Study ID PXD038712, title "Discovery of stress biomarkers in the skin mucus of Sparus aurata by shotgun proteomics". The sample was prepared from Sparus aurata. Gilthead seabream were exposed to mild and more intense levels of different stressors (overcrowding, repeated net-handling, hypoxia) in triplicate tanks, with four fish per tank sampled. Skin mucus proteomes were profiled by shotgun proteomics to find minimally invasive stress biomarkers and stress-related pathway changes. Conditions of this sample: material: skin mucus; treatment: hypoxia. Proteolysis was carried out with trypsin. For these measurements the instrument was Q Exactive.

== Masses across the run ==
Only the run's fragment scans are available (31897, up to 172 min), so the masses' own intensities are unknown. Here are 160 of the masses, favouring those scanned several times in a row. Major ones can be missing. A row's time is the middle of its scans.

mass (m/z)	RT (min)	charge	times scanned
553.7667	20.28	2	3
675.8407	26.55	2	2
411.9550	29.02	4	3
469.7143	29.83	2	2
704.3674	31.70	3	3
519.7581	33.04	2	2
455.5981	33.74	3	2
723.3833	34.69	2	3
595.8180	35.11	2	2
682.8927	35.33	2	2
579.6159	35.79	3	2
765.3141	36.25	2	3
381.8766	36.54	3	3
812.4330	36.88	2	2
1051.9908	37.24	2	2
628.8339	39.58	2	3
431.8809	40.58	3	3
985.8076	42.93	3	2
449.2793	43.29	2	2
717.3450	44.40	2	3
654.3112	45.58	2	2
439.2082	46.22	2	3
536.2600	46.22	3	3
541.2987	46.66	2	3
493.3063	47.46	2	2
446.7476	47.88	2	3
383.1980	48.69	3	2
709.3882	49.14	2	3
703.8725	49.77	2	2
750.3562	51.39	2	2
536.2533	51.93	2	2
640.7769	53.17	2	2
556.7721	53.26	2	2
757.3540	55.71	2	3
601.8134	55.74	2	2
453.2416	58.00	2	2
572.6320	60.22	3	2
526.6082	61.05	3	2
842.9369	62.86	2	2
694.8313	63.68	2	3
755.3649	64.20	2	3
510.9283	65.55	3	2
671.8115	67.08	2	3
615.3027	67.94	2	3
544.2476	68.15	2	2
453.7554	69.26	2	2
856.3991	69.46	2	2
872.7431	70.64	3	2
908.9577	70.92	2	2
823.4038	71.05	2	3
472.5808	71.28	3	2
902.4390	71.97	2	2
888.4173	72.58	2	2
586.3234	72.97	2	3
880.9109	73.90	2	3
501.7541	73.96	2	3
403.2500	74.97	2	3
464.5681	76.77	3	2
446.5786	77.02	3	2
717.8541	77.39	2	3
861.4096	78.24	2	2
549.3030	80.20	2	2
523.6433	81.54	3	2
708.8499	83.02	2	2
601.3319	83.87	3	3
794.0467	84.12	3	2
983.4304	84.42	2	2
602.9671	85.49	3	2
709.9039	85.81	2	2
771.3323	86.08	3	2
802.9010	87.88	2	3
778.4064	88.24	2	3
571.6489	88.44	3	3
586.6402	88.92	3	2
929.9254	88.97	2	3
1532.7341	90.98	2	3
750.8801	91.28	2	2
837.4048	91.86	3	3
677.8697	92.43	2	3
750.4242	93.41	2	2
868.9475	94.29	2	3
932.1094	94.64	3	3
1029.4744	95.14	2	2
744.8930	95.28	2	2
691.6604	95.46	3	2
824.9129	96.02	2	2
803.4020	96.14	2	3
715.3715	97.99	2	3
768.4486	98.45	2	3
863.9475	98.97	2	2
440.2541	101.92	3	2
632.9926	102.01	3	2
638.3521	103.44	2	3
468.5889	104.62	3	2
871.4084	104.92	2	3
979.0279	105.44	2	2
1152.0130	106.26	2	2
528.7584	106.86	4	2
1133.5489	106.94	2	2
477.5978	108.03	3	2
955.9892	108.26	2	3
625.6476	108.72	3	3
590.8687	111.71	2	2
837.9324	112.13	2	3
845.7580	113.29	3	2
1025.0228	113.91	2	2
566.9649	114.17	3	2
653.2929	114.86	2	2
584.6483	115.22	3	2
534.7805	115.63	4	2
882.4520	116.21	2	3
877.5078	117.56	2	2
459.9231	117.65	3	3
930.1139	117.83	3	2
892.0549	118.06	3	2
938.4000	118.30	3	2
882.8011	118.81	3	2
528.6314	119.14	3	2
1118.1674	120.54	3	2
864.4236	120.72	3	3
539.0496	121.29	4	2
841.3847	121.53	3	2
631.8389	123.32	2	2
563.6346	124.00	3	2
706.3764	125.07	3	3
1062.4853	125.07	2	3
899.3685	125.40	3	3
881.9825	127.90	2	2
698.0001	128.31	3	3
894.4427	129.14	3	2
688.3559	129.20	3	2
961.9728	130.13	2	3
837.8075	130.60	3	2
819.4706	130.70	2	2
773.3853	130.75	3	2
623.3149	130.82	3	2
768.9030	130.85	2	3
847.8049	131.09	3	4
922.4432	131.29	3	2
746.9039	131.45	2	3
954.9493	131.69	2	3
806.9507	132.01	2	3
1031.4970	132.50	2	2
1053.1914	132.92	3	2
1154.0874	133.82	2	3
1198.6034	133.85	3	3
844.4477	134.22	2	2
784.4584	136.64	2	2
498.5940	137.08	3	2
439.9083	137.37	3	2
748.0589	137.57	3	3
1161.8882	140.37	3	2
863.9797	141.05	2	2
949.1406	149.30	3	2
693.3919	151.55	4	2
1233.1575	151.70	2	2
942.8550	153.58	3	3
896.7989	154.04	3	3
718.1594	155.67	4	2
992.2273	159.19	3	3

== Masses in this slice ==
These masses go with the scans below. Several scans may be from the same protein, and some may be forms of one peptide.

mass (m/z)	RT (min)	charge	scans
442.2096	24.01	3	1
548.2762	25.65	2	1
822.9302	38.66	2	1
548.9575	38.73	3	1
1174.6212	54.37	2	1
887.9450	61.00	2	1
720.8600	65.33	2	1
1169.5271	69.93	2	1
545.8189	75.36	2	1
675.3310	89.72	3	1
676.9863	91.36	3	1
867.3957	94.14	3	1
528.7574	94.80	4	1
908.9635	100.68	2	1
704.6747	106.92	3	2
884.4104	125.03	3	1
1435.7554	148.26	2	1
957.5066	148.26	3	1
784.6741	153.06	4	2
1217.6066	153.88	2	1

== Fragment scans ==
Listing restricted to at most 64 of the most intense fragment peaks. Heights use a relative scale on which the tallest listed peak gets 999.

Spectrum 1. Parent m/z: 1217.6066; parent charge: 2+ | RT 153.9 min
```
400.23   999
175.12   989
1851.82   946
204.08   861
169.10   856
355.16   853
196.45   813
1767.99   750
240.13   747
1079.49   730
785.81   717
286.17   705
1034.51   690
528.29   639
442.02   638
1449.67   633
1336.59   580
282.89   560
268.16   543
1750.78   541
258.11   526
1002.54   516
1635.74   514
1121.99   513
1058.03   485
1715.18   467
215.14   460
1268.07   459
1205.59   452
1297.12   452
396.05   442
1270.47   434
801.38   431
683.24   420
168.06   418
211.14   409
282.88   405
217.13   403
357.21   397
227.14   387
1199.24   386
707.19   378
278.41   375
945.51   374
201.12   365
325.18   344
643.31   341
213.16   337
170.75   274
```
Rank 1: ALTLALTDWLQEFMSADQPGAR
Estimated confidence: confident
Could also be: none found
Source protein: protein O-GlcNAcase (ogal, A0A671TJV9)
Annotation: 175.12 [y1], 268.16 [b3-18], 286.17 [b3], 400.23 [y4], 528.29 [y5], 643.31 [y6], 801.38 [y8], 1079.49 [y10], 1336.59 [y12], 1449.67 [y13], 1635.74 [y14], 1750.78 [y15], 1851.82 [y16]

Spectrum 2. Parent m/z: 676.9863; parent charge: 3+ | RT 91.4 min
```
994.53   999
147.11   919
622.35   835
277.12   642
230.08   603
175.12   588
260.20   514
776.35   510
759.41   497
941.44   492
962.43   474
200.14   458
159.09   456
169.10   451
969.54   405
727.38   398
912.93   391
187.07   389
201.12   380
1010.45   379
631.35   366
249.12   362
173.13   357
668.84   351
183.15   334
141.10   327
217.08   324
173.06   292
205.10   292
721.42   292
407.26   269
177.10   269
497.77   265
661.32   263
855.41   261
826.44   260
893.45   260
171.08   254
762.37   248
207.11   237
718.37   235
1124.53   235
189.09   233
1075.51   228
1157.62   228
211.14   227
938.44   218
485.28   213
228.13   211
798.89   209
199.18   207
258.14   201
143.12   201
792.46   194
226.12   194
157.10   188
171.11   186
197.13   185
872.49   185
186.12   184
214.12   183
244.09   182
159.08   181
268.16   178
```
Rank 1: FGDNC[+57.0215]VSRDDAAVGSAFLK
Estimated confidence: confident
Could also be: none found
Source protein: ArfGAP with SH3 domain, ankyrin repeat and PH domain 2b (asap2b, A0A671VZ50)
Annotation: 147.11 [y1], 177.10 [a2], 205.10 [b2], 228.13 [AVG internal], 260.20 [y2], 407.26 [y3], 622.35 [y6], 668.84 [y13^2+], 718.37 [y14^2+], 721.42 [y7], 792.46 [y8], 855.41 [y16^2+], 912.93 [y17^2+], 941.44 [y18^2+]

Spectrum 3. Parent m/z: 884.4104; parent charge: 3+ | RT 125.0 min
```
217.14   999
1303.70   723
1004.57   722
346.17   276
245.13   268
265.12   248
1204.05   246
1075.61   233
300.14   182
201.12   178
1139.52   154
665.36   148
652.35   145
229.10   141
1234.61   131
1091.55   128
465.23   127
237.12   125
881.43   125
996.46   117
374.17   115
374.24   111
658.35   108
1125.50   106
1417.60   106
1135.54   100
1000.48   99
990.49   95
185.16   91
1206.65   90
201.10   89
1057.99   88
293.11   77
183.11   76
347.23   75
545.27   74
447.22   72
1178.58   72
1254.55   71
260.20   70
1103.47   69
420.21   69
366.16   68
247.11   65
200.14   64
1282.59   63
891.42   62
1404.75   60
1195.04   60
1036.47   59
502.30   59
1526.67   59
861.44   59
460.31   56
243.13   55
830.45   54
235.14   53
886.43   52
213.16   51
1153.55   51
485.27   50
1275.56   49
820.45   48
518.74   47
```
Rank 1: MIEYDIDRVVYEEDSEYQNIK
Estimated confidence: confident
Could also be: none found
Source protein: Spermine synthase (SMS, A0A671TST9)
Annotation: 217.14 [a2], 243.13 [IE internal], 245.13 [b2], 260.20 [y2], 265.12 [EY-28 internal], 293.11 [EY internal], 346.17 [a3], 374.17 [b3], 374.24 [y3], 485.27 [y4-17], 502.30 [y4], 518.74 [b8^2+], 665.36 [y5], 881.43 [y7], 886.43 [y14^2+], 996.46 [y8], 1000.48 [y16^2+], 1036.47 [b8], 1057.99 [y17^2+], 1125.50 [y9], 1135.54 [b9], 1195.04 [y19-18^2+], 1204.05 [y19^2+], 1234.61 [b10], 1254.55 [y10], 1417.60 [y11]
Looks chimeric with: VTYTPMAPGNYLISIK, 2+, precursor 884.47. Ions: 201.12 [b2], 347.23 [y3], 460.31 [y4], 465.23 [b4], 1004.57 [y9], 1075.61 [y10], 1206.65 [y11], 1303.70 [y12], 1404.75 [y13]

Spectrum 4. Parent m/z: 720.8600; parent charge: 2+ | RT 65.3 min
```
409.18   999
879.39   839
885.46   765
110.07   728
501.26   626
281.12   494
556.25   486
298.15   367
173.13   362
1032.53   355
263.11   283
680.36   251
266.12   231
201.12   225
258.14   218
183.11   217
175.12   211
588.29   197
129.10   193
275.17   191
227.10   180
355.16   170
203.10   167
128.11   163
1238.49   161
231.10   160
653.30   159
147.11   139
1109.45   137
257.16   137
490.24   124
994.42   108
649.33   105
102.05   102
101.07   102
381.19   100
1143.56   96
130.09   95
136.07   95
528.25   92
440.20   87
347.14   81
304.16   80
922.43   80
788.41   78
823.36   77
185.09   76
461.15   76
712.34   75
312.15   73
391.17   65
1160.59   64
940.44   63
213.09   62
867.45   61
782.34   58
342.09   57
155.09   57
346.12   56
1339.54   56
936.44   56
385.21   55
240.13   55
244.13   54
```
Rank 1: [+42.0106]-THQFPSLSPEQK
Estimated confidence: confident
Could also be: none found
Source protein: Fructose-bisphosphate aldolase B (aldob, P53447)
Annotation: 101.07 [imm(Q)], 102.05 [imm(E)], 110.07 [imm(H)], 129.10 [y1-18], 130.09 [y1-17], 147.11 [y1], 173.13 [SL-28 internal], 183.11 [SL-18 internal], 185.09 [PS internal], 201.12 [SL internal], 227.10 [PE internal], 257.16 [y2-18], 258.14 [y2-17], 263.11 [b2-18], 266.12 [HQ internal], 275.17 [y2], 281.12 [b2], 355.16 [PEQ internal], 381.19 [a3], 385.21 [PSLS internal], 391.17 [b3-18], 409.18 [b3], 501.26 [y4], 528.25 [a4], 556.25 [b4], 588.29 [y5], 649.33 [y11^2+], 653.30 [b5], 712.34 [precursor-17^2+], 788.41 [y7], 867.45 [y8-18], 885.46 [y8], 922.43 [b8-18], 940.44 [b8], 1032.53 [y9], 1143.56 [y10-17], 1160.59 [y10]

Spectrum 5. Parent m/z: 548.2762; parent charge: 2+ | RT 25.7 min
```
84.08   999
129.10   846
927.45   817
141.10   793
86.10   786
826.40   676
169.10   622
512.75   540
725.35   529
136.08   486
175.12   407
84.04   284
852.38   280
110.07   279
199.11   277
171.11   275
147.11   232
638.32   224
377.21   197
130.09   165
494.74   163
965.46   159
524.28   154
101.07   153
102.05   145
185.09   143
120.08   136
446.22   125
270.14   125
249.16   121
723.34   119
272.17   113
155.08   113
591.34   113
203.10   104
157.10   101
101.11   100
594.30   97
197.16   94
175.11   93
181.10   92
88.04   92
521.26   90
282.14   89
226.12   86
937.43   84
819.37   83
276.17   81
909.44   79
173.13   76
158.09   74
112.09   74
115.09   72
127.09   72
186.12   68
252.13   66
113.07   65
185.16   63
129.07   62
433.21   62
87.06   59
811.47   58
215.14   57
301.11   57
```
Rank 1: APTTSNFTTR
Estimated confidence: confident
Could also be: none found
Source protein: ArfGAP with SH3 domain, ankyrin repeat and PH domain 2b (asap2b, A0A671VZ50)
Annotation: 87.06 [imm(N)], 112.09 [imm(R-17)], 120.08 [imm(F)], 141.10 [a2], 158.09 [y1-17], 169.10 [b2], 175.12 [y1], 252.13 [b3-18], 270.14 [b3], 276.17 [y2], 377.21 [y3], 512.75 [y9^2+], 524.28 [y4], 638.32 [y5], 725.35 [y6], 826.40 [y7], 909.44 [y8-18], 927.45 [y8]

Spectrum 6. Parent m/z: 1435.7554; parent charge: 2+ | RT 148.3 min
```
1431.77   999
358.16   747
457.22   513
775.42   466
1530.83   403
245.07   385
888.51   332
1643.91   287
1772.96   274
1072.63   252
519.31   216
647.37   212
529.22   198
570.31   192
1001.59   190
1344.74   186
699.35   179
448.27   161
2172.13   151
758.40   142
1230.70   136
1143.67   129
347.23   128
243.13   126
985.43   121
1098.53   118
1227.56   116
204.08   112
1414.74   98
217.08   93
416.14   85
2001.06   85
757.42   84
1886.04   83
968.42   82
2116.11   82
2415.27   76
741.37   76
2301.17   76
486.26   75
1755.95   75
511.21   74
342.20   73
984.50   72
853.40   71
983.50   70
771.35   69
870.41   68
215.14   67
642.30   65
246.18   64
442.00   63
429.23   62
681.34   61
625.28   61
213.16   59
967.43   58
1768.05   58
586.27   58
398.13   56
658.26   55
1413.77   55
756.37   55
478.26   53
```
Rank 1: DELVLEGNDIELVSNSAALIQQATTVK
Estimated confidence: confident
Could also be: none found
Source protein: Large ribosomal subunit protein uL6 (RPL9, A0A671TGX5)
Annotation: 213.16 [LV internal], 215.14 [EL-28 internal], 217.08 [a2], 243.13 [EL internal], 245.07 [b2], 246.18 [y2], 342.20 [ELV internal], 347.23 [y3], 358.16 [b3], 416.14 [EGND internal], 429.23 [a4], 448.27 [y4], 457.22 [b4], 519.31 [y5], 570.31 [b5], 647.37 [y6], 681.34 [b6-18], 699.35 [b6], 756.37 [b7], 757.42 [y7-18], 758.40 [y7-17], 775.42 [y7], 870.41 [b8], 888.51 [y8], 967.43 [b9-18], 968.42 [b9-17], 985.43 [b9], 1001.59 [y9], 1072.63 [y10], 1098.53 [b10], 1143.67 [y11], 1227.56 [b11], 1230.70 [y12], 1344.74 [y13], 1413.77 [y14-18], 1414.74 [y14-17], 1431.77 [y14], 1530.83 [y15], 1643.91 [y16], 1755.95 [y17-17], 1772.96 [y17], 1886.04 [y18], 2001.06 [y19], 2172.13 [y21], 2301.17 [y22]

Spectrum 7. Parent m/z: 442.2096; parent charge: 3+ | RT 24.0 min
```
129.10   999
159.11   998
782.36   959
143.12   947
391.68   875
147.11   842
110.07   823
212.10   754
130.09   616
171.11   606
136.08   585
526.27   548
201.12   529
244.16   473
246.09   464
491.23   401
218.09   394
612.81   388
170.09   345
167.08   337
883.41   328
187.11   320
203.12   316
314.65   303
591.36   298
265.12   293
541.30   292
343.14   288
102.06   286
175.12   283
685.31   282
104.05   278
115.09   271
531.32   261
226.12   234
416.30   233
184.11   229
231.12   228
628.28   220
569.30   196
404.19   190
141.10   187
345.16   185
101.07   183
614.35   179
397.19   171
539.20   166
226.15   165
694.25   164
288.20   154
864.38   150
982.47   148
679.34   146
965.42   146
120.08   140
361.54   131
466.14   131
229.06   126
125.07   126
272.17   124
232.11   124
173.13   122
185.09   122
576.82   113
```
Rank 1: PNMVTPGHSC[+57.0215]PK
Estimated confidence: confident
Could also be: none found
Source protein: Fructose-bisphosphate aldolase B (aldob, P53447)
Annotation: 104.05 [imm(M)], 110.07 [imm(H)], 129.10 [y1-18], 130.09 [y1-17], 147.11 [y1], 184.11 [a2], 212.10 [b2], 226.15 [y2-18], 244.16 [y2], 314.65 [y5^2+], 343.14 [b3], 345.16 [NMV internal], 391.68 [y7^2+], 404.19 [y3], 491.23 [y4], 539.20 [PGHSC[+57.0215] internal], 628.28 [y5], 685.31 [y6], 782.36 [y7], 883.41 [y8], 982.47 [y9]

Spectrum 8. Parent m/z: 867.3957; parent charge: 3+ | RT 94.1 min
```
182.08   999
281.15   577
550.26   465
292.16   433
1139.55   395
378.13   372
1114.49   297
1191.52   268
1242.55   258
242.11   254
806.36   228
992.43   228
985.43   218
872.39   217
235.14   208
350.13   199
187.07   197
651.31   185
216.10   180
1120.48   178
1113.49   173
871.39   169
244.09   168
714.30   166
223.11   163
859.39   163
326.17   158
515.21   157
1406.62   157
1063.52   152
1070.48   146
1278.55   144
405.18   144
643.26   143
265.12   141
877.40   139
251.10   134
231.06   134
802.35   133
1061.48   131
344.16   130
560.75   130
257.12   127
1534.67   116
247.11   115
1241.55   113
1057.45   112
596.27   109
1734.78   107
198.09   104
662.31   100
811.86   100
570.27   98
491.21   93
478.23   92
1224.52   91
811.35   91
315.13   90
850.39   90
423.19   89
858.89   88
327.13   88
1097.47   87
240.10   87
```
Rank 1: GEYKPSGSADQASQQSLYTASYVY
Estimated confidence: confident
Could also be: none found
Source protein: Fructose-bisphosphate aldolase B (aldob, P53447)
Annotation: 182.08 [y1], 187.07 [b2], 198.09 [GSA-18 internal], 216.10 [GSA internal], 242.11 [PSG internal], 281.15 [y2], 315.13 [ADQ internal], 344.16 [SQQ internal], 350.13 [b3], 423.19 [YTAS internal], 478.23 [b4], 515.21 [PSGSAD internal], 560.75 [b11^2+], 596.27 [b12^2+], 662.31 [b6], 802.35 [b16-18^2+], 806.36 [b8], 811.35 [b16^2+], 811.86 [b16^2+ isotope], 858.89 [b17-18^2+], 859.39 [b9-18], 877.40 [b9], 992.43 [b10], 1070.48 [b21-17^2+], 1120.48 [b11], 1191.52 [b12], 1278.55 [b13], 1406.62 [b14], 1534.67 [b15], 1734.78 [b17]
Looks chimeric with: DDFLQQNGYTPYDR, 2+, precursor 866.38. Ions: 231.06 [b2], 378.13 [b3], 491.21 [b4], 550.26 [y4], 651.31 [y5], 871.39 [y7], 985.43 [y8], 1113.49 [y9], 1241.55 [y10]

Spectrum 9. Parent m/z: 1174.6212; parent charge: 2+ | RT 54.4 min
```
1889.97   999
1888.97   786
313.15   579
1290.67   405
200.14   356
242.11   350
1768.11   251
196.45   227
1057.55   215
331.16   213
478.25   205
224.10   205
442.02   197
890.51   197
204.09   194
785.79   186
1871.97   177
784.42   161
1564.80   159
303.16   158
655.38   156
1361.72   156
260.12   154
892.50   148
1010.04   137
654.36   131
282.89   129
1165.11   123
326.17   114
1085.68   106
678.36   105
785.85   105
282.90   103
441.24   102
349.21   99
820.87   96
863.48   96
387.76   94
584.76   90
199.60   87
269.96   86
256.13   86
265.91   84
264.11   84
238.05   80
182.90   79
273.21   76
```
Rank 1: not identified

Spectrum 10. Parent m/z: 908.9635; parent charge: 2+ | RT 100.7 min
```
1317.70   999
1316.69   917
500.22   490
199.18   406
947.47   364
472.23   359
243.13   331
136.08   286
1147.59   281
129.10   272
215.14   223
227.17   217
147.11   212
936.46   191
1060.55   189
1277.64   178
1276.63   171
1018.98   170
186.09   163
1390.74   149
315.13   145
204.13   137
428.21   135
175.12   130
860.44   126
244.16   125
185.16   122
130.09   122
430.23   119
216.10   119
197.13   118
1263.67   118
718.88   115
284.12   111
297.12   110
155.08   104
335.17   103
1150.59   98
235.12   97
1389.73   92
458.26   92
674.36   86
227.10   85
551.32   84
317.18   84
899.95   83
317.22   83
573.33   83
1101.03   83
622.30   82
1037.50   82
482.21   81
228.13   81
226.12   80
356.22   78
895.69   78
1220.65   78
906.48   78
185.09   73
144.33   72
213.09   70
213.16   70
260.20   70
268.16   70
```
Rank 1: LEGQLESLSSEANQALK
Estimated confidence: confident
Could also be: none found
Source protein: Golgin A3 (GOLGA3, A0A671TGZ9)
Annotation: 129.10 [y1-18], 130.09 [y1-17], 147.11 [y1], 215.14 [a2], 243.13 [b2], 260.20 [y2], 297.12 [EGQ-18 internal], 315.13 [EGQ internal], 428.21 [b4], 573.33 [y5], 860.44 [y8], 899.95 [precursor-18^2+], 947.47 [y9], 1060.55 [y10], 1147.59 [y11], 1276.63 [y12], 1277.64 [y12 isotope], 1389.73 [y13], 1390.74 [y13 isotope]

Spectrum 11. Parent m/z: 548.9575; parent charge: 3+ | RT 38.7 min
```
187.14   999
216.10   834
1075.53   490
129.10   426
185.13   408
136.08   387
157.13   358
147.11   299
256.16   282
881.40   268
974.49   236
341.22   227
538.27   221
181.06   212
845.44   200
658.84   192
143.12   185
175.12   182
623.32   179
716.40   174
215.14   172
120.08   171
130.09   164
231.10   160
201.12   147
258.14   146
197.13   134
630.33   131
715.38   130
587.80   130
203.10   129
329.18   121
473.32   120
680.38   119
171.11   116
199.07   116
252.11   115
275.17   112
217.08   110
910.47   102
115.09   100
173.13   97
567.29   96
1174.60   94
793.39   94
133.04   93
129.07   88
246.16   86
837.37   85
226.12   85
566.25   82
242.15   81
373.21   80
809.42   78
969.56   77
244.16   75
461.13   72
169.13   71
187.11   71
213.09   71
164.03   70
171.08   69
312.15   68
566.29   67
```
Rank 1: SQLAAVTEENEGLRK
Estimated confidence: confident
Could also be: none found
Source protein: Golgin A3 (GOLGA3, A0A671TGZ9)
Annotation: 129.10 [y1-18], 130.09 [y1-17], 147.11 [y1], 199.07 [b2-17], 216.10 [b2], 242.15 [AAV internal], 256.16 [LAA internal], 312.15 [b3-17], 329.18 [b3], 473.32 [y4], 538.27 [y9^2+], 587.80 [y10^2+], 623.32 [y11^2+], 658.84 [y12^2+], 715.38 [y13^2+], 716.40 [y6], 845.44 [y7], 974.49 [y8], 1075.53 [y9], 1174.60 [y10]

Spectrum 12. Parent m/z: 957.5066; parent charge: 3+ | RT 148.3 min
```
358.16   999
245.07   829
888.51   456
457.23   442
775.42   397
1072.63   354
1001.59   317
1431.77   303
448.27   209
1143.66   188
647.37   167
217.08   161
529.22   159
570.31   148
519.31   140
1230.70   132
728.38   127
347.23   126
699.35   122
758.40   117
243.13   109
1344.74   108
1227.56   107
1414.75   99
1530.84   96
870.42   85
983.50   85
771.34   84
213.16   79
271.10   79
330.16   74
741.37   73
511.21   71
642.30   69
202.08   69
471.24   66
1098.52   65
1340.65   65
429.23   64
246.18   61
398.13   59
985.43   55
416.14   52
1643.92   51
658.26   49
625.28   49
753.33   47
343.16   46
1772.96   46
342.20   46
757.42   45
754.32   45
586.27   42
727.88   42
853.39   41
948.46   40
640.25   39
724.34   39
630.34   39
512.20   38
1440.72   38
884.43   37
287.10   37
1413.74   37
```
The same neutral mass as scan 6, in a different charge state and at about the same time. Shared peaks include that scan's y10, y11, y12, y13, y14, y15, y16 and y17.
Rank 1: DELVLEGNDIELVSNSAALIQQATTVK
Estimated confidence: confident
Could also be: none found
Source protein: Large ribosomal subunit protein uL6 (RPL9, A0A671TGX5)
Annotation: 202.08 [SN internal], 213.16 [LV internal], 217.08 [a2], 243.13 [EL internal], 245.07 [b2], 246.18 [y2], 287.10 [GND internal], 330.16 [a3], 342.20 [ELV internal], 343.16 [NDI internal], 347.23 [y3], 358.16 [b3], 416.14 [EGND internal], 429.23 [a4], 448.27 [y4], 457.23 [b4], 471.24 [DIEL internal], 519.31 [y5], 570.31 [b5], 630.34 [y6-17], 647.37 [y6], 699.35 [b6], 757.42 [y7-18], 758.40 [y7-17], 775.42 [y7], 853.39 [b8-17], 870.42 [b8], 888.51 [y8], 1001.59 [y9], 1072.63 [y10], 1098.52 [b10], 1143.66 [y11], 1227.56 [b11], 1230.70 [y12], 1340.65 [b12], 1344.74 [y13], 1414.75 [y14-17], 1431.77 [y14], 1530.84 [y15], 1643.92 [y16], 1772.96 [y17]

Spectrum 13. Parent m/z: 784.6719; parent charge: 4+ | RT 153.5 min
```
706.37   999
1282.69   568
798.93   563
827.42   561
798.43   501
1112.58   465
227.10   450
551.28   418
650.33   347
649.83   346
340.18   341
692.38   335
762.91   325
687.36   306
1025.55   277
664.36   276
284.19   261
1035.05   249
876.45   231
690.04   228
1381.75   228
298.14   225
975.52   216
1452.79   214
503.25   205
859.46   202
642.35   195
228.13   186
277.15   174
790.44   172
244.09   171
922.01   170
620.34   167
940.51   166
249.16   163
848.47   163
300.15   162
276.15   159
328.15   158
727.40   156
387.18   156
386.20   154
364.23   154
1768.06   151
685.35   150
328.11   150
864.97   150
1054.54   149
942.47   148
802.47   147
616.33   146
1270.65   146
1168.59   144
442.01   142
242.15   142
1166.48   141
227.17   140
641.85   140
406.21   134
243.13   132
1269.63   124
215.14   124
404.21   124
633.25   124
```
Rank 1: ILHTAWHPLDNIIAVATTNNLYIFQEK
Estimated confidence: confident
Could also be: none found
Source protein: Serine/threonine-protein phosphatase 2A 55 kDa regulatory subunit B (A0A671XV86)
Annotation: 227.17 [b2], 242.15 [AVA internal], 276.15 [y2], 284.19 [IAV internal], 364.23 [b3], 386.20 [y3-18], 387.18 [y3-17], 404.21 [y3], 551.28 [y4], 649.83 [b11^2+], 650.33 [b11^2+ isotope], 664.36 [y5], 706.37 [b12^2+], 762.91 [b13^2+], 798.43 [b14^2+], 798.93 [b14^2+ isotope], 827.42 [y6], 859.46 [b7], 940.51 [y7], 975.52 [b18-18^2+], 1054.54 [y8], 1168.59 [y9], 1269.63 [y10]

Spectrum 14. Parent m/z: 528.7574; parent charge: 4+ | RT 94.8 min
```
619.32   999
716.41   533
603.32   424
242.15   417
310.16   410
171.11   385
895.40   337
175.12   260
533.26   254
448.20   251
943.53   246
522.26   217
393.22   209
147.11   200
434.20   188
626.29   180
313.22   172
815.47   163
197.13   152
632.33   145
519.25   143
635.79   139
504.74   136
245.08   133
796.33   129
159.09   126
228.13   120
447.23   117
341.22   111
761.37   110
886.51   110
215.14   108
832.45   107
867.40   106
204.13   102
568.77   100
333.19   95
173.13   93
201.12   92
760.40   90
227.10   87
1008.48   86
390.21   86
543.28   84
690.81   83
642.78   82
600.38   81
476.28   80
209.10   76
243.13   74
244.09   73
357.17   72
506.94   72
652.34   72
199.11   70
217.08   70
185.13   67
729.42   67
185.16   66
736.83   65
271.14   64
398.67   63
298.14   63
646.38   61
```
Rank 1: AHDRDGSGVIGADELPEAFR
Estimated confidence: confident
Could also be: none found
Source protein: Calpain small 1a (capns1a, U5YQT2)
Annotation: 175.12 [y1], 209.10 [b2], 244.09 [GAD internal], 298.14 [PEA internal], 310.16 [y5^2+], 357.17 [IGAD internal], 393.22 [y3], 398.67 [b8^2+], 448.20 [b9^2+], 504.74 [b10^2+], 522.26 [y4], 533.26 [b11^2+], 568.77 [b12^2+], 619.32 [y5], 626.29 [b13^2+], 690.81 [b14^2+], 796.33 [b8], 867.40 [a9], 895.40 [b9], 1008.48 [b10]
Looks chimeric with: LGAVLGVNWK, 2+, precursor 528.81. Ions: 147.11 [y1], 171.11 [b2], 242.15 [b3], 333.19 [y2], 341.22 [b4], 447.23 [y3], 603.32 [y5], 716.41 [y6], 815.47 [y7], 886.51 [y8], 943.53 [y9]

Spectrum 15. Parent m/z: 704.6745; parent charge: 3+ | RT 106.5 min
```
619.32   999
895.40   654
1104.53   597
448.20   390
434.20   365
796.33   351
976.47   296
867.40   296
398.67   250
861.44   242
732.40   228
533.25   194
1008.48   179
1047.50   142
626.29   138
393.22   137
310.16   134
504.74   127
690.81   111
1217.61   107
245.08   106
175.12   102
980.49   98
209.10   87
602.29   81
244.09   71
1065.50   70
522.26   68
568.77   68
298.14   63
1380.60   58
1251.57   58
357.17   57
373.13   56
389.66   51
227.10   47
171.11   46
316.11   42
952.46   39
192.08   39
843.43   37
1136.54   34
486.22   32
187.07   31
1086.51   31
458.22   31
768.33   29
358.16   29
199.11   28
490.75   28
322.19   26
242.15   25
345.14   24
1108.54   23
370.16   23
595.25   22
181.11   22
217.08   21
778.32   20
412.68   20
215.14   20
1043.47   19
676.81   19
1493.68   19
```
The same neutral mass as scan 14, at another charge, but 12 min later. Recurring here: that scan's b12^2+, b13^2+, b14^2+, y1, y3, y4, y5 and y5^2+.
Rank 1: AHDRDGSGVIGADELPEAFR
Estimated confidence: confident
Could also be: none found
Source protein: Calpain small 1a (capns1a, U5YQT2)
Annotation: 171.11 [IG internal], 175.12 [y1], 181.11 [a2], 187.07 [AD internal], 199.11 [PE-28 internal], 209.10 [b2], 217.08 [DE-28 internal], 227.10 [PE internal], 242.15 [IGA internal], 244.09 [GAD internal], 245.08 [DE internal], 298.14 [PEA internal], 310.16 [y5^2+], 316.11 [ADE internal], 322.19 [y2], 357.17 [IGAD internal], 358.16 [DEL internal], 370.16 [b7^2+], 373.13 [GADE internal], 389.66 [b8-18^2+], 393.22 [y3], 398.67 [b8^2+], 448.20 [b9^2+], 504.74 [b10^2+], 522.26 [y4], 533.25 [b11^2+], 568.77 [b12^2+], 595.25 [b5], 602.29 [y5-17], 619.32 [y5], 626.29 [b13^2+], 690.81 [b14^2+], 732.40 [y6], 768.33 [a8], 778.32 [b8-18], 796.33 [b8], 843.43 [y7-18], 861.44 [y7], 867.40 [a9], 895.40 [b9], 952.46 [y18^2+], 976.47 [y8], 980.49 [a10], 1008.48 [b10], 1047.50 [y9], 1065.50 [b11], 1086.51 [y10-18], 1104.53 [y10], 1108.54 [a12], 1136.54 [b12], 1217.61 [y11], 1251.57 [b13], 1380.60 [b14], 1493.68 [b15]

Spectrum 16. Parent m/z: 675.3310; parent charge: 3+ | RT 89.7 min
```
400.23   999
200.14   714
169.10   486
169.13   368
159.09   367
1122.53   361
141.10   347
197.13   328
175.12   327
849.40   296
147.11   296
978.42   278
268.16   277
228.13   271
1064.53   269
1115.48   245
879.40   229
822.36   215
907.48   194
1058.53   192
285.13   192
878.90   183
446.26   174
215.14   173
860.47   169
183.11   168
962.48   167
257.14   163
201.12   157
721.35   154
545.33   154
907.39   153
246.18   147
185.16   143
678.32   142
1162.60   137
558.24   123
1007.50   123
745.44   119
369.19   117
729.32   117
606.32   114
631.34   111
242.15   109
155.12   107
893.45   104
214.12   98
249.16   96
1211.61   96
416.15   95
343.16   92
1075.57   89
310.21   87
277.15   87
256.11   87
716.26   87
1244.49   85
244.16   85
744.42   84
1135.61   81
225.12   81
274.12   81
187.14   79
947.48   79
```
Rank 1: APVIWDNIHANDYDPQR
Estimated confidence: fairly confident
Could also be: none found
Source protein: protein O-GlcNAcase (ogal, A0A671TJV9)
Annotation: 141.10 [a2], 159.09 [imm(W)], 169.10 [b2], 175.12 [y1], 268.16 [b3], 310.21 [PVI internal], 343.16 [DNI internal], 400.23 [y3], 416.15 [WDN internal], 558.24 [y9^2+], 678.32 [y5], 729.32 [y12^2+], 822.36 [y13^2+], 878.90 [y14^2+], 879.40 [y14^2+ isotope], 907.39 [y7], 978.42 [y8], 1115.48 [y9]

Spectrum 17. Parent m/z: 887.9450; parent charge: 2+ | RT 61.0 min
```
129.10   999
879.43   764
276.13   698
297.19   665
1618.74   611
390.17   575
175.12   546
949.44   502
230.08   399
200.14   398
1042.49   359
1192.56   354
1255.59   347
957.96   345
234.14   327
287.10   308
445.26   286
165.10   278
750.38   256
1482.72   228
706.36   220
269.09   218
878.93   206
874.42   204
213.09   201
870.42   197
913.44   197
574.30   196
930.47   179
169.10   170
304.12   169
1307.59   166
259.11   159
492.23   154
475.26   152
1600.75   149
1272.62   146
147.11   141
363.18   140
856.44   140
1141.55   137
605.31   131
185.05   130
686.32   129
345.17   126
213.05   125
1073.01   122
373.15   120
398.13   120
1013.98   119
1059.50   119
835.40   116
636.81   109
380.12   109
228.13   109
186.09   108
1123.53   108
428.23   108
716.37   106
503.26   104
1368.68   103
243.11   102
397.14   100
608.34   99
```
Rank 1: FQNINVENIEENRR
Estimated confidence: confident
Could also be: none found
Source protein: Fructose-bisphosphate aldolase B (aldob, P53447)
Annotation: 175.12 [y1], 200.14 [NI-28 internal], 228.13 [NI internal], 243.11 [QN internal], 259.11 [b2-17], 276.13 [b2], 373.15 [b3-17], 390.17 [b3], 428.23 [y3-17], 445.26 [y3], 475.26 [a4], 503.26 [b4], 574.30 [y4], 636.81 [y10^2+], 686.32 [y5-17], 716.37 [b6], 750.38 [y12^2+], 878.93 [precursor-18^2+], 879.43 [precursor-17^2+], 913.44 [y7-17], 930.47 [y7], 1042.49 [y8-17], 1059.50 [y8], 1141.55 [y9-17], 1255.59 [y10-17], 1272.62 [y10], 1368.68 [y11-17], 1482.72 [y12-17], 1600.75 [b13]
Looks chimeric with: DNGQTTEPAKPDVDGSVNETLEESK, 3+, precursor 887.41. Ions: 147.11 [y1], 230.08 [b2], 234.14 [y2], 287.10 [b3], 363.18 [y3], 492.23 [y4], 605.31 [y5], 706.36 [y6], 835.40 [y7], 949.44 [y8], 1192.56 [y11], 1307.59 [y12], 1618.74 [y15]

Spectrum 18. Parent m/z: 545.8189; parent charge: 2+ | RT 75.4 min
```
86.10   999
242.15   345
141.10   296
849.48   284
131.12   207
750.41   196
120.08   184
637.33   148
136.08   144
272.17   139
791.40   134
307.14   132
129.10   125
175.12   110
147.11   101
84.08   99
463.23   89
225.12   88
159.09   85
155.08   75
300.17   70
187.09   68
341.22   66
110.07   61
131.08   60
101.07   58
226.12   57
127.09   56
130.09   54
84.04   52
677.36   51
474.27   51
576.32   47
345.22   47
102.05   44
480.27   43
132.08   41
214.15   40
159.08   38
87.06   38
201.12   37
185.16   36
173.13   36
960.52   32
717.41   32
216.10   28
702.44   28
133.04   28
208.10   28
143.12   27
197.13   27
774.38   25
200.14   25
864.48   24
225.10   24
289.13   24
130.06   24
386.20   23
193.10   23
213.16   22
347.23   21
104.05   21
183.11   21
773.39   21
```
Rank 1: LQVLYEAVR
Estimated confidence: confident
Could also be: none found
Source protein: ArfGAP with SH3 domain, ankyrin repeat and PH domain 2b (asap2b, A0A671VZ50)
Annotation: 84.04 [imm(E-18)], 86.10 [imm(L/I)], 101.07 [imm(Q)], 102.05 [imm(E)], 136.08 [imm(Y)], 175.12 [y1], 185.16 [VL-28 internal], 213.16 [VL internal], 214.15 [a2], 225.12 [b2-17], 242.15 [b2], 341.22 [b3], 345.22 [y3], 474.27 [y4], 480.27 [y8-18^2+], 637.33 [y5], 750.41 [y6], 849.48 [y7], 960.52 [y8-17]
Looks chimeric with: LWNTLGVC[+57.0215]K, 2+, precursor 545.79. Ions: 147.11 [y1], 300.17 [b2], 307.14 [y2], 463.23 [y4], 576.32 [y5], 677.36 [y6], 791.40 [y7]

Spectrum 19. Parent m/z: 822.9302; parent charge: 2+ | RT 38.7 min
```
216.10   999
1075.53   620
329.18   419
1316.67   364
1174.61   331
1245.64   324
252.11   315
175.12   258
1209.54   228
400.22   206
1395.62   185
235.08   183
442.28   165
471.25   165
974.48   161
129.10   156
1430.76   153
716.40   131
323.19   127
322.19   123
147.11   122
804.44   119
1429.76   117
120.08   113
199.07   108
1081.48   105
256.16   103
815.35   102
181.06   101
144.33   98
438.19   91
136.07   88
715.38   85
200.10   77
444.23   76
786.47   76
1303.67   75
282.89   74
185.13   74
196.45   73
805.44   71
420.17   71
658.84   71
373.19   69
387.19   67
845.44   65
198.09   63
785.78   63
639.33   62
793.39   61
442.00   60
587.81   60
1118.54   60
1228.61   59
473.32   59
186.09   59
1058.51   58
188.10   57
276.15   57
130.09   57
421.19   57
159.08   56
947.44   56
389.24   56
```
Same neutral mass as scan 11, at another charge and at about the same time. Recurring here: scan 11's y6, y7, y8, y9, y10, y10^2+, y12^2+ and y13^2+.
Rank 1: SQLAAVTEENEGLRK
Estimated confidence: confident
Could also be: none found
Source protein: Golgin A3 (GOLGA3, A0A671TGZ9)
Annotation: 129.10 [y1-18], 130.09 [y1-17], 147.11 [y1], 185.13 [LA internal], 188.10 [a2], 198.09 [b2-18], 199.07 [b2-17], 216.10 [b2], 256.16 [LAA internal], 329.18 [b3], 400.22 [b4], 471.25 [b5], 473.32 [y4], 587.81 [y10^2+], 658.84 [y12^2+], 715.38 [y13^2+], 716.40 [y6], 845.44 [y7], 974.48 [y8], 1058.51 [y9-17], 1075.53 [y9], 1174.61 [y10], 1228.61 [y11-17], 1245.64 [y11], 1316.67 [y12], 1429.76 [y13], 1430.76 [y13 isotope]

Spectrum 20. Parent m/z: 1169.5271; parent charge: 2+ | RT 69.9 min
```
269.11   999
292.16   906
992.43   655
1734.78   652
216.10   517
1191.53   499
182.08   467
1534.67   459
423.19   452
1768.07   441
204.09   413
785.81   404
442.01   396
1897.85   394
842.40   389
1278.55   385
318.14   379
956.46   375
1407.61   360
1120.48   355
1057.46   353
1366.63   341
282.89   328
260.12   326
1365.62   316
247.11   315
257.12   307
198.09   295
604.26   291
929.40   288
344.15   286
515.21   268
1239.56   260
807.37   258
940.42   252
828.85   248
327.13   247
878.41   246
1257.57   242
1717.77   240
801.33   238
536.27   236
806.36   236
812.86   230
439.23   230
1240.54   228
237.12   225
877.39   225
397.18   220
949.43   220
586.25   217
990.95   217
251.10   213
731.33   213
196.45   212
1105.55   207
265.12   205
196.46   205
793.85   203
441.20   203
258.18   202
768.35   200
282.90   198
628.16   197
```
Relative to scan 8, the neutral mass is about 262.13 Da lighter. Recurring here: that scan's b9, b10, b11, b12, b13, b15, b17 and y1.
Rank 1: GEYKPSGSADQASQQSLYTASY
Estimated confidence: confident
Could also be: none found
Source protein: Fructose-bisphosphate aldolase B (aldob, P53447)
Annotation: 182.08 [y1], 198.09 [GSA-18 internal], 216.10 [GSA internal], 251.10 [y2-18], 260.12 [TAS internal], 269.11 [y2], 344.15 [SQQ internal], 423.19 [y4-18], 441.20 [y4], 515.21 [PSGSAD internal], 586.25 [y5-18], 604.26 [y5], 806.36 [b8], 877.39 [b9], 940.42 [b18-18^2+], 949.43 [b18^2+], 990.95 [b19-18^2+], 992.43 [b10], 1120.48 [b11], 1191.53 [b12], 1278.55 [b13], 1534.67 [b15], 1717.77 [b17-17], 1734.78 [b17], 1897.85 [b18]

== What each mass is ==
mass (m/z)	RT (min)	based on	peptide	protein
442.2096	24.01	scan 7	PNMVTPGHSC[+57.0215]PK	aldob
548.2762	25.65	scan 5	APTTSNFTTR	asap2b
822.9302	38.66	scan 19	SQLAAVTEENEGLRK	GOLGA3
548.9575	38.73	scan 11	SQLAAVTEENEGLRK	GOLGA3
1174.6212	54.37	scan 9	unknown	-
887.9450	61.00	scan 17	FQNINVENIEENRR	aldob
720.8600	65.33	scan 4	[+42.0106]-THQFPSLSPEQK	aldob
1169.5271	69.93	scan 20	GEYKPSGSADQASQQSLYTASY	aldob
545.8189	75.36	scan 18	LQVLYEAVR	asap2b
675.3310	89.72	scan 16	APVIWDNIHANDYDPQR	ogal
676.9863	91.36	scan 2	FGDNC[+57.0215]VSRDDAAVGSAFLK	asap2b
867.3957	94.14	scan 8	GEYKPSGSADQASQQSLYTASYVY	aldob
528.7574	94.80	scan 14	AHDRDGSGVIGADELPEAFR	capns1a
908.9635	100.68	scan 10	LEGQLESLSSEANQALK	GOLGA3
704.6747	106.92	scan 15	AHDRDGSGVIGADELPEAFR	capns1a
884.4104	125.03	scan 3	MIEYDIDRVVYEEDSEYQNIK	SMS
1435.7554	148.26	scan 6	DELVLEGNDIELVSNSAALIQQATTVK	RPL9
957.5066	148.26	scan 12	DELVLEGNDIELVSNSAALIQQATTVK	RPL9
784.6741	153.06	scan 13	ILHTAWHPLDNIIAVATTNNLYIFQEK	Serine/threonine-protein phosphatase 2A 55 kDa regulatory subunit B (A0A671XV86)
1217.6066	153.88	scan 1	ALTLALTDWLQEFMSADQPGAR	ogal

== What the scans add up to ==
- Scans 1 and 16: 2 peptides of protein O-GlcNAcase (ogal, A0A671TJV9). These scans cover residues 233-249 and 318-339 of its 694 residues.
- Scans 2, 5 and 18: 3 peptides of ArfGAP with SH3 domain, ankyrin repeat and PH domain 2b (asap2b, A0A671VZ50). These scans cover residues 20-29, 82-100 and 547-555 of its 1019 residues.
- Scans 4, 7, 8, 17 and 20: 5 peptides of Fructose-bisphosphate aldolase B (aldob, P53447). These scans cover residues 2-13, 44-57, 231-242 and 341-364 of its 364 residues.
- Scans 10, 11 and 19: 2 peptides of Golgin A3 (GOLGA3, A0A671TGZ9). These scans cover residues 455-471 and 982-996 of its 1538 residues.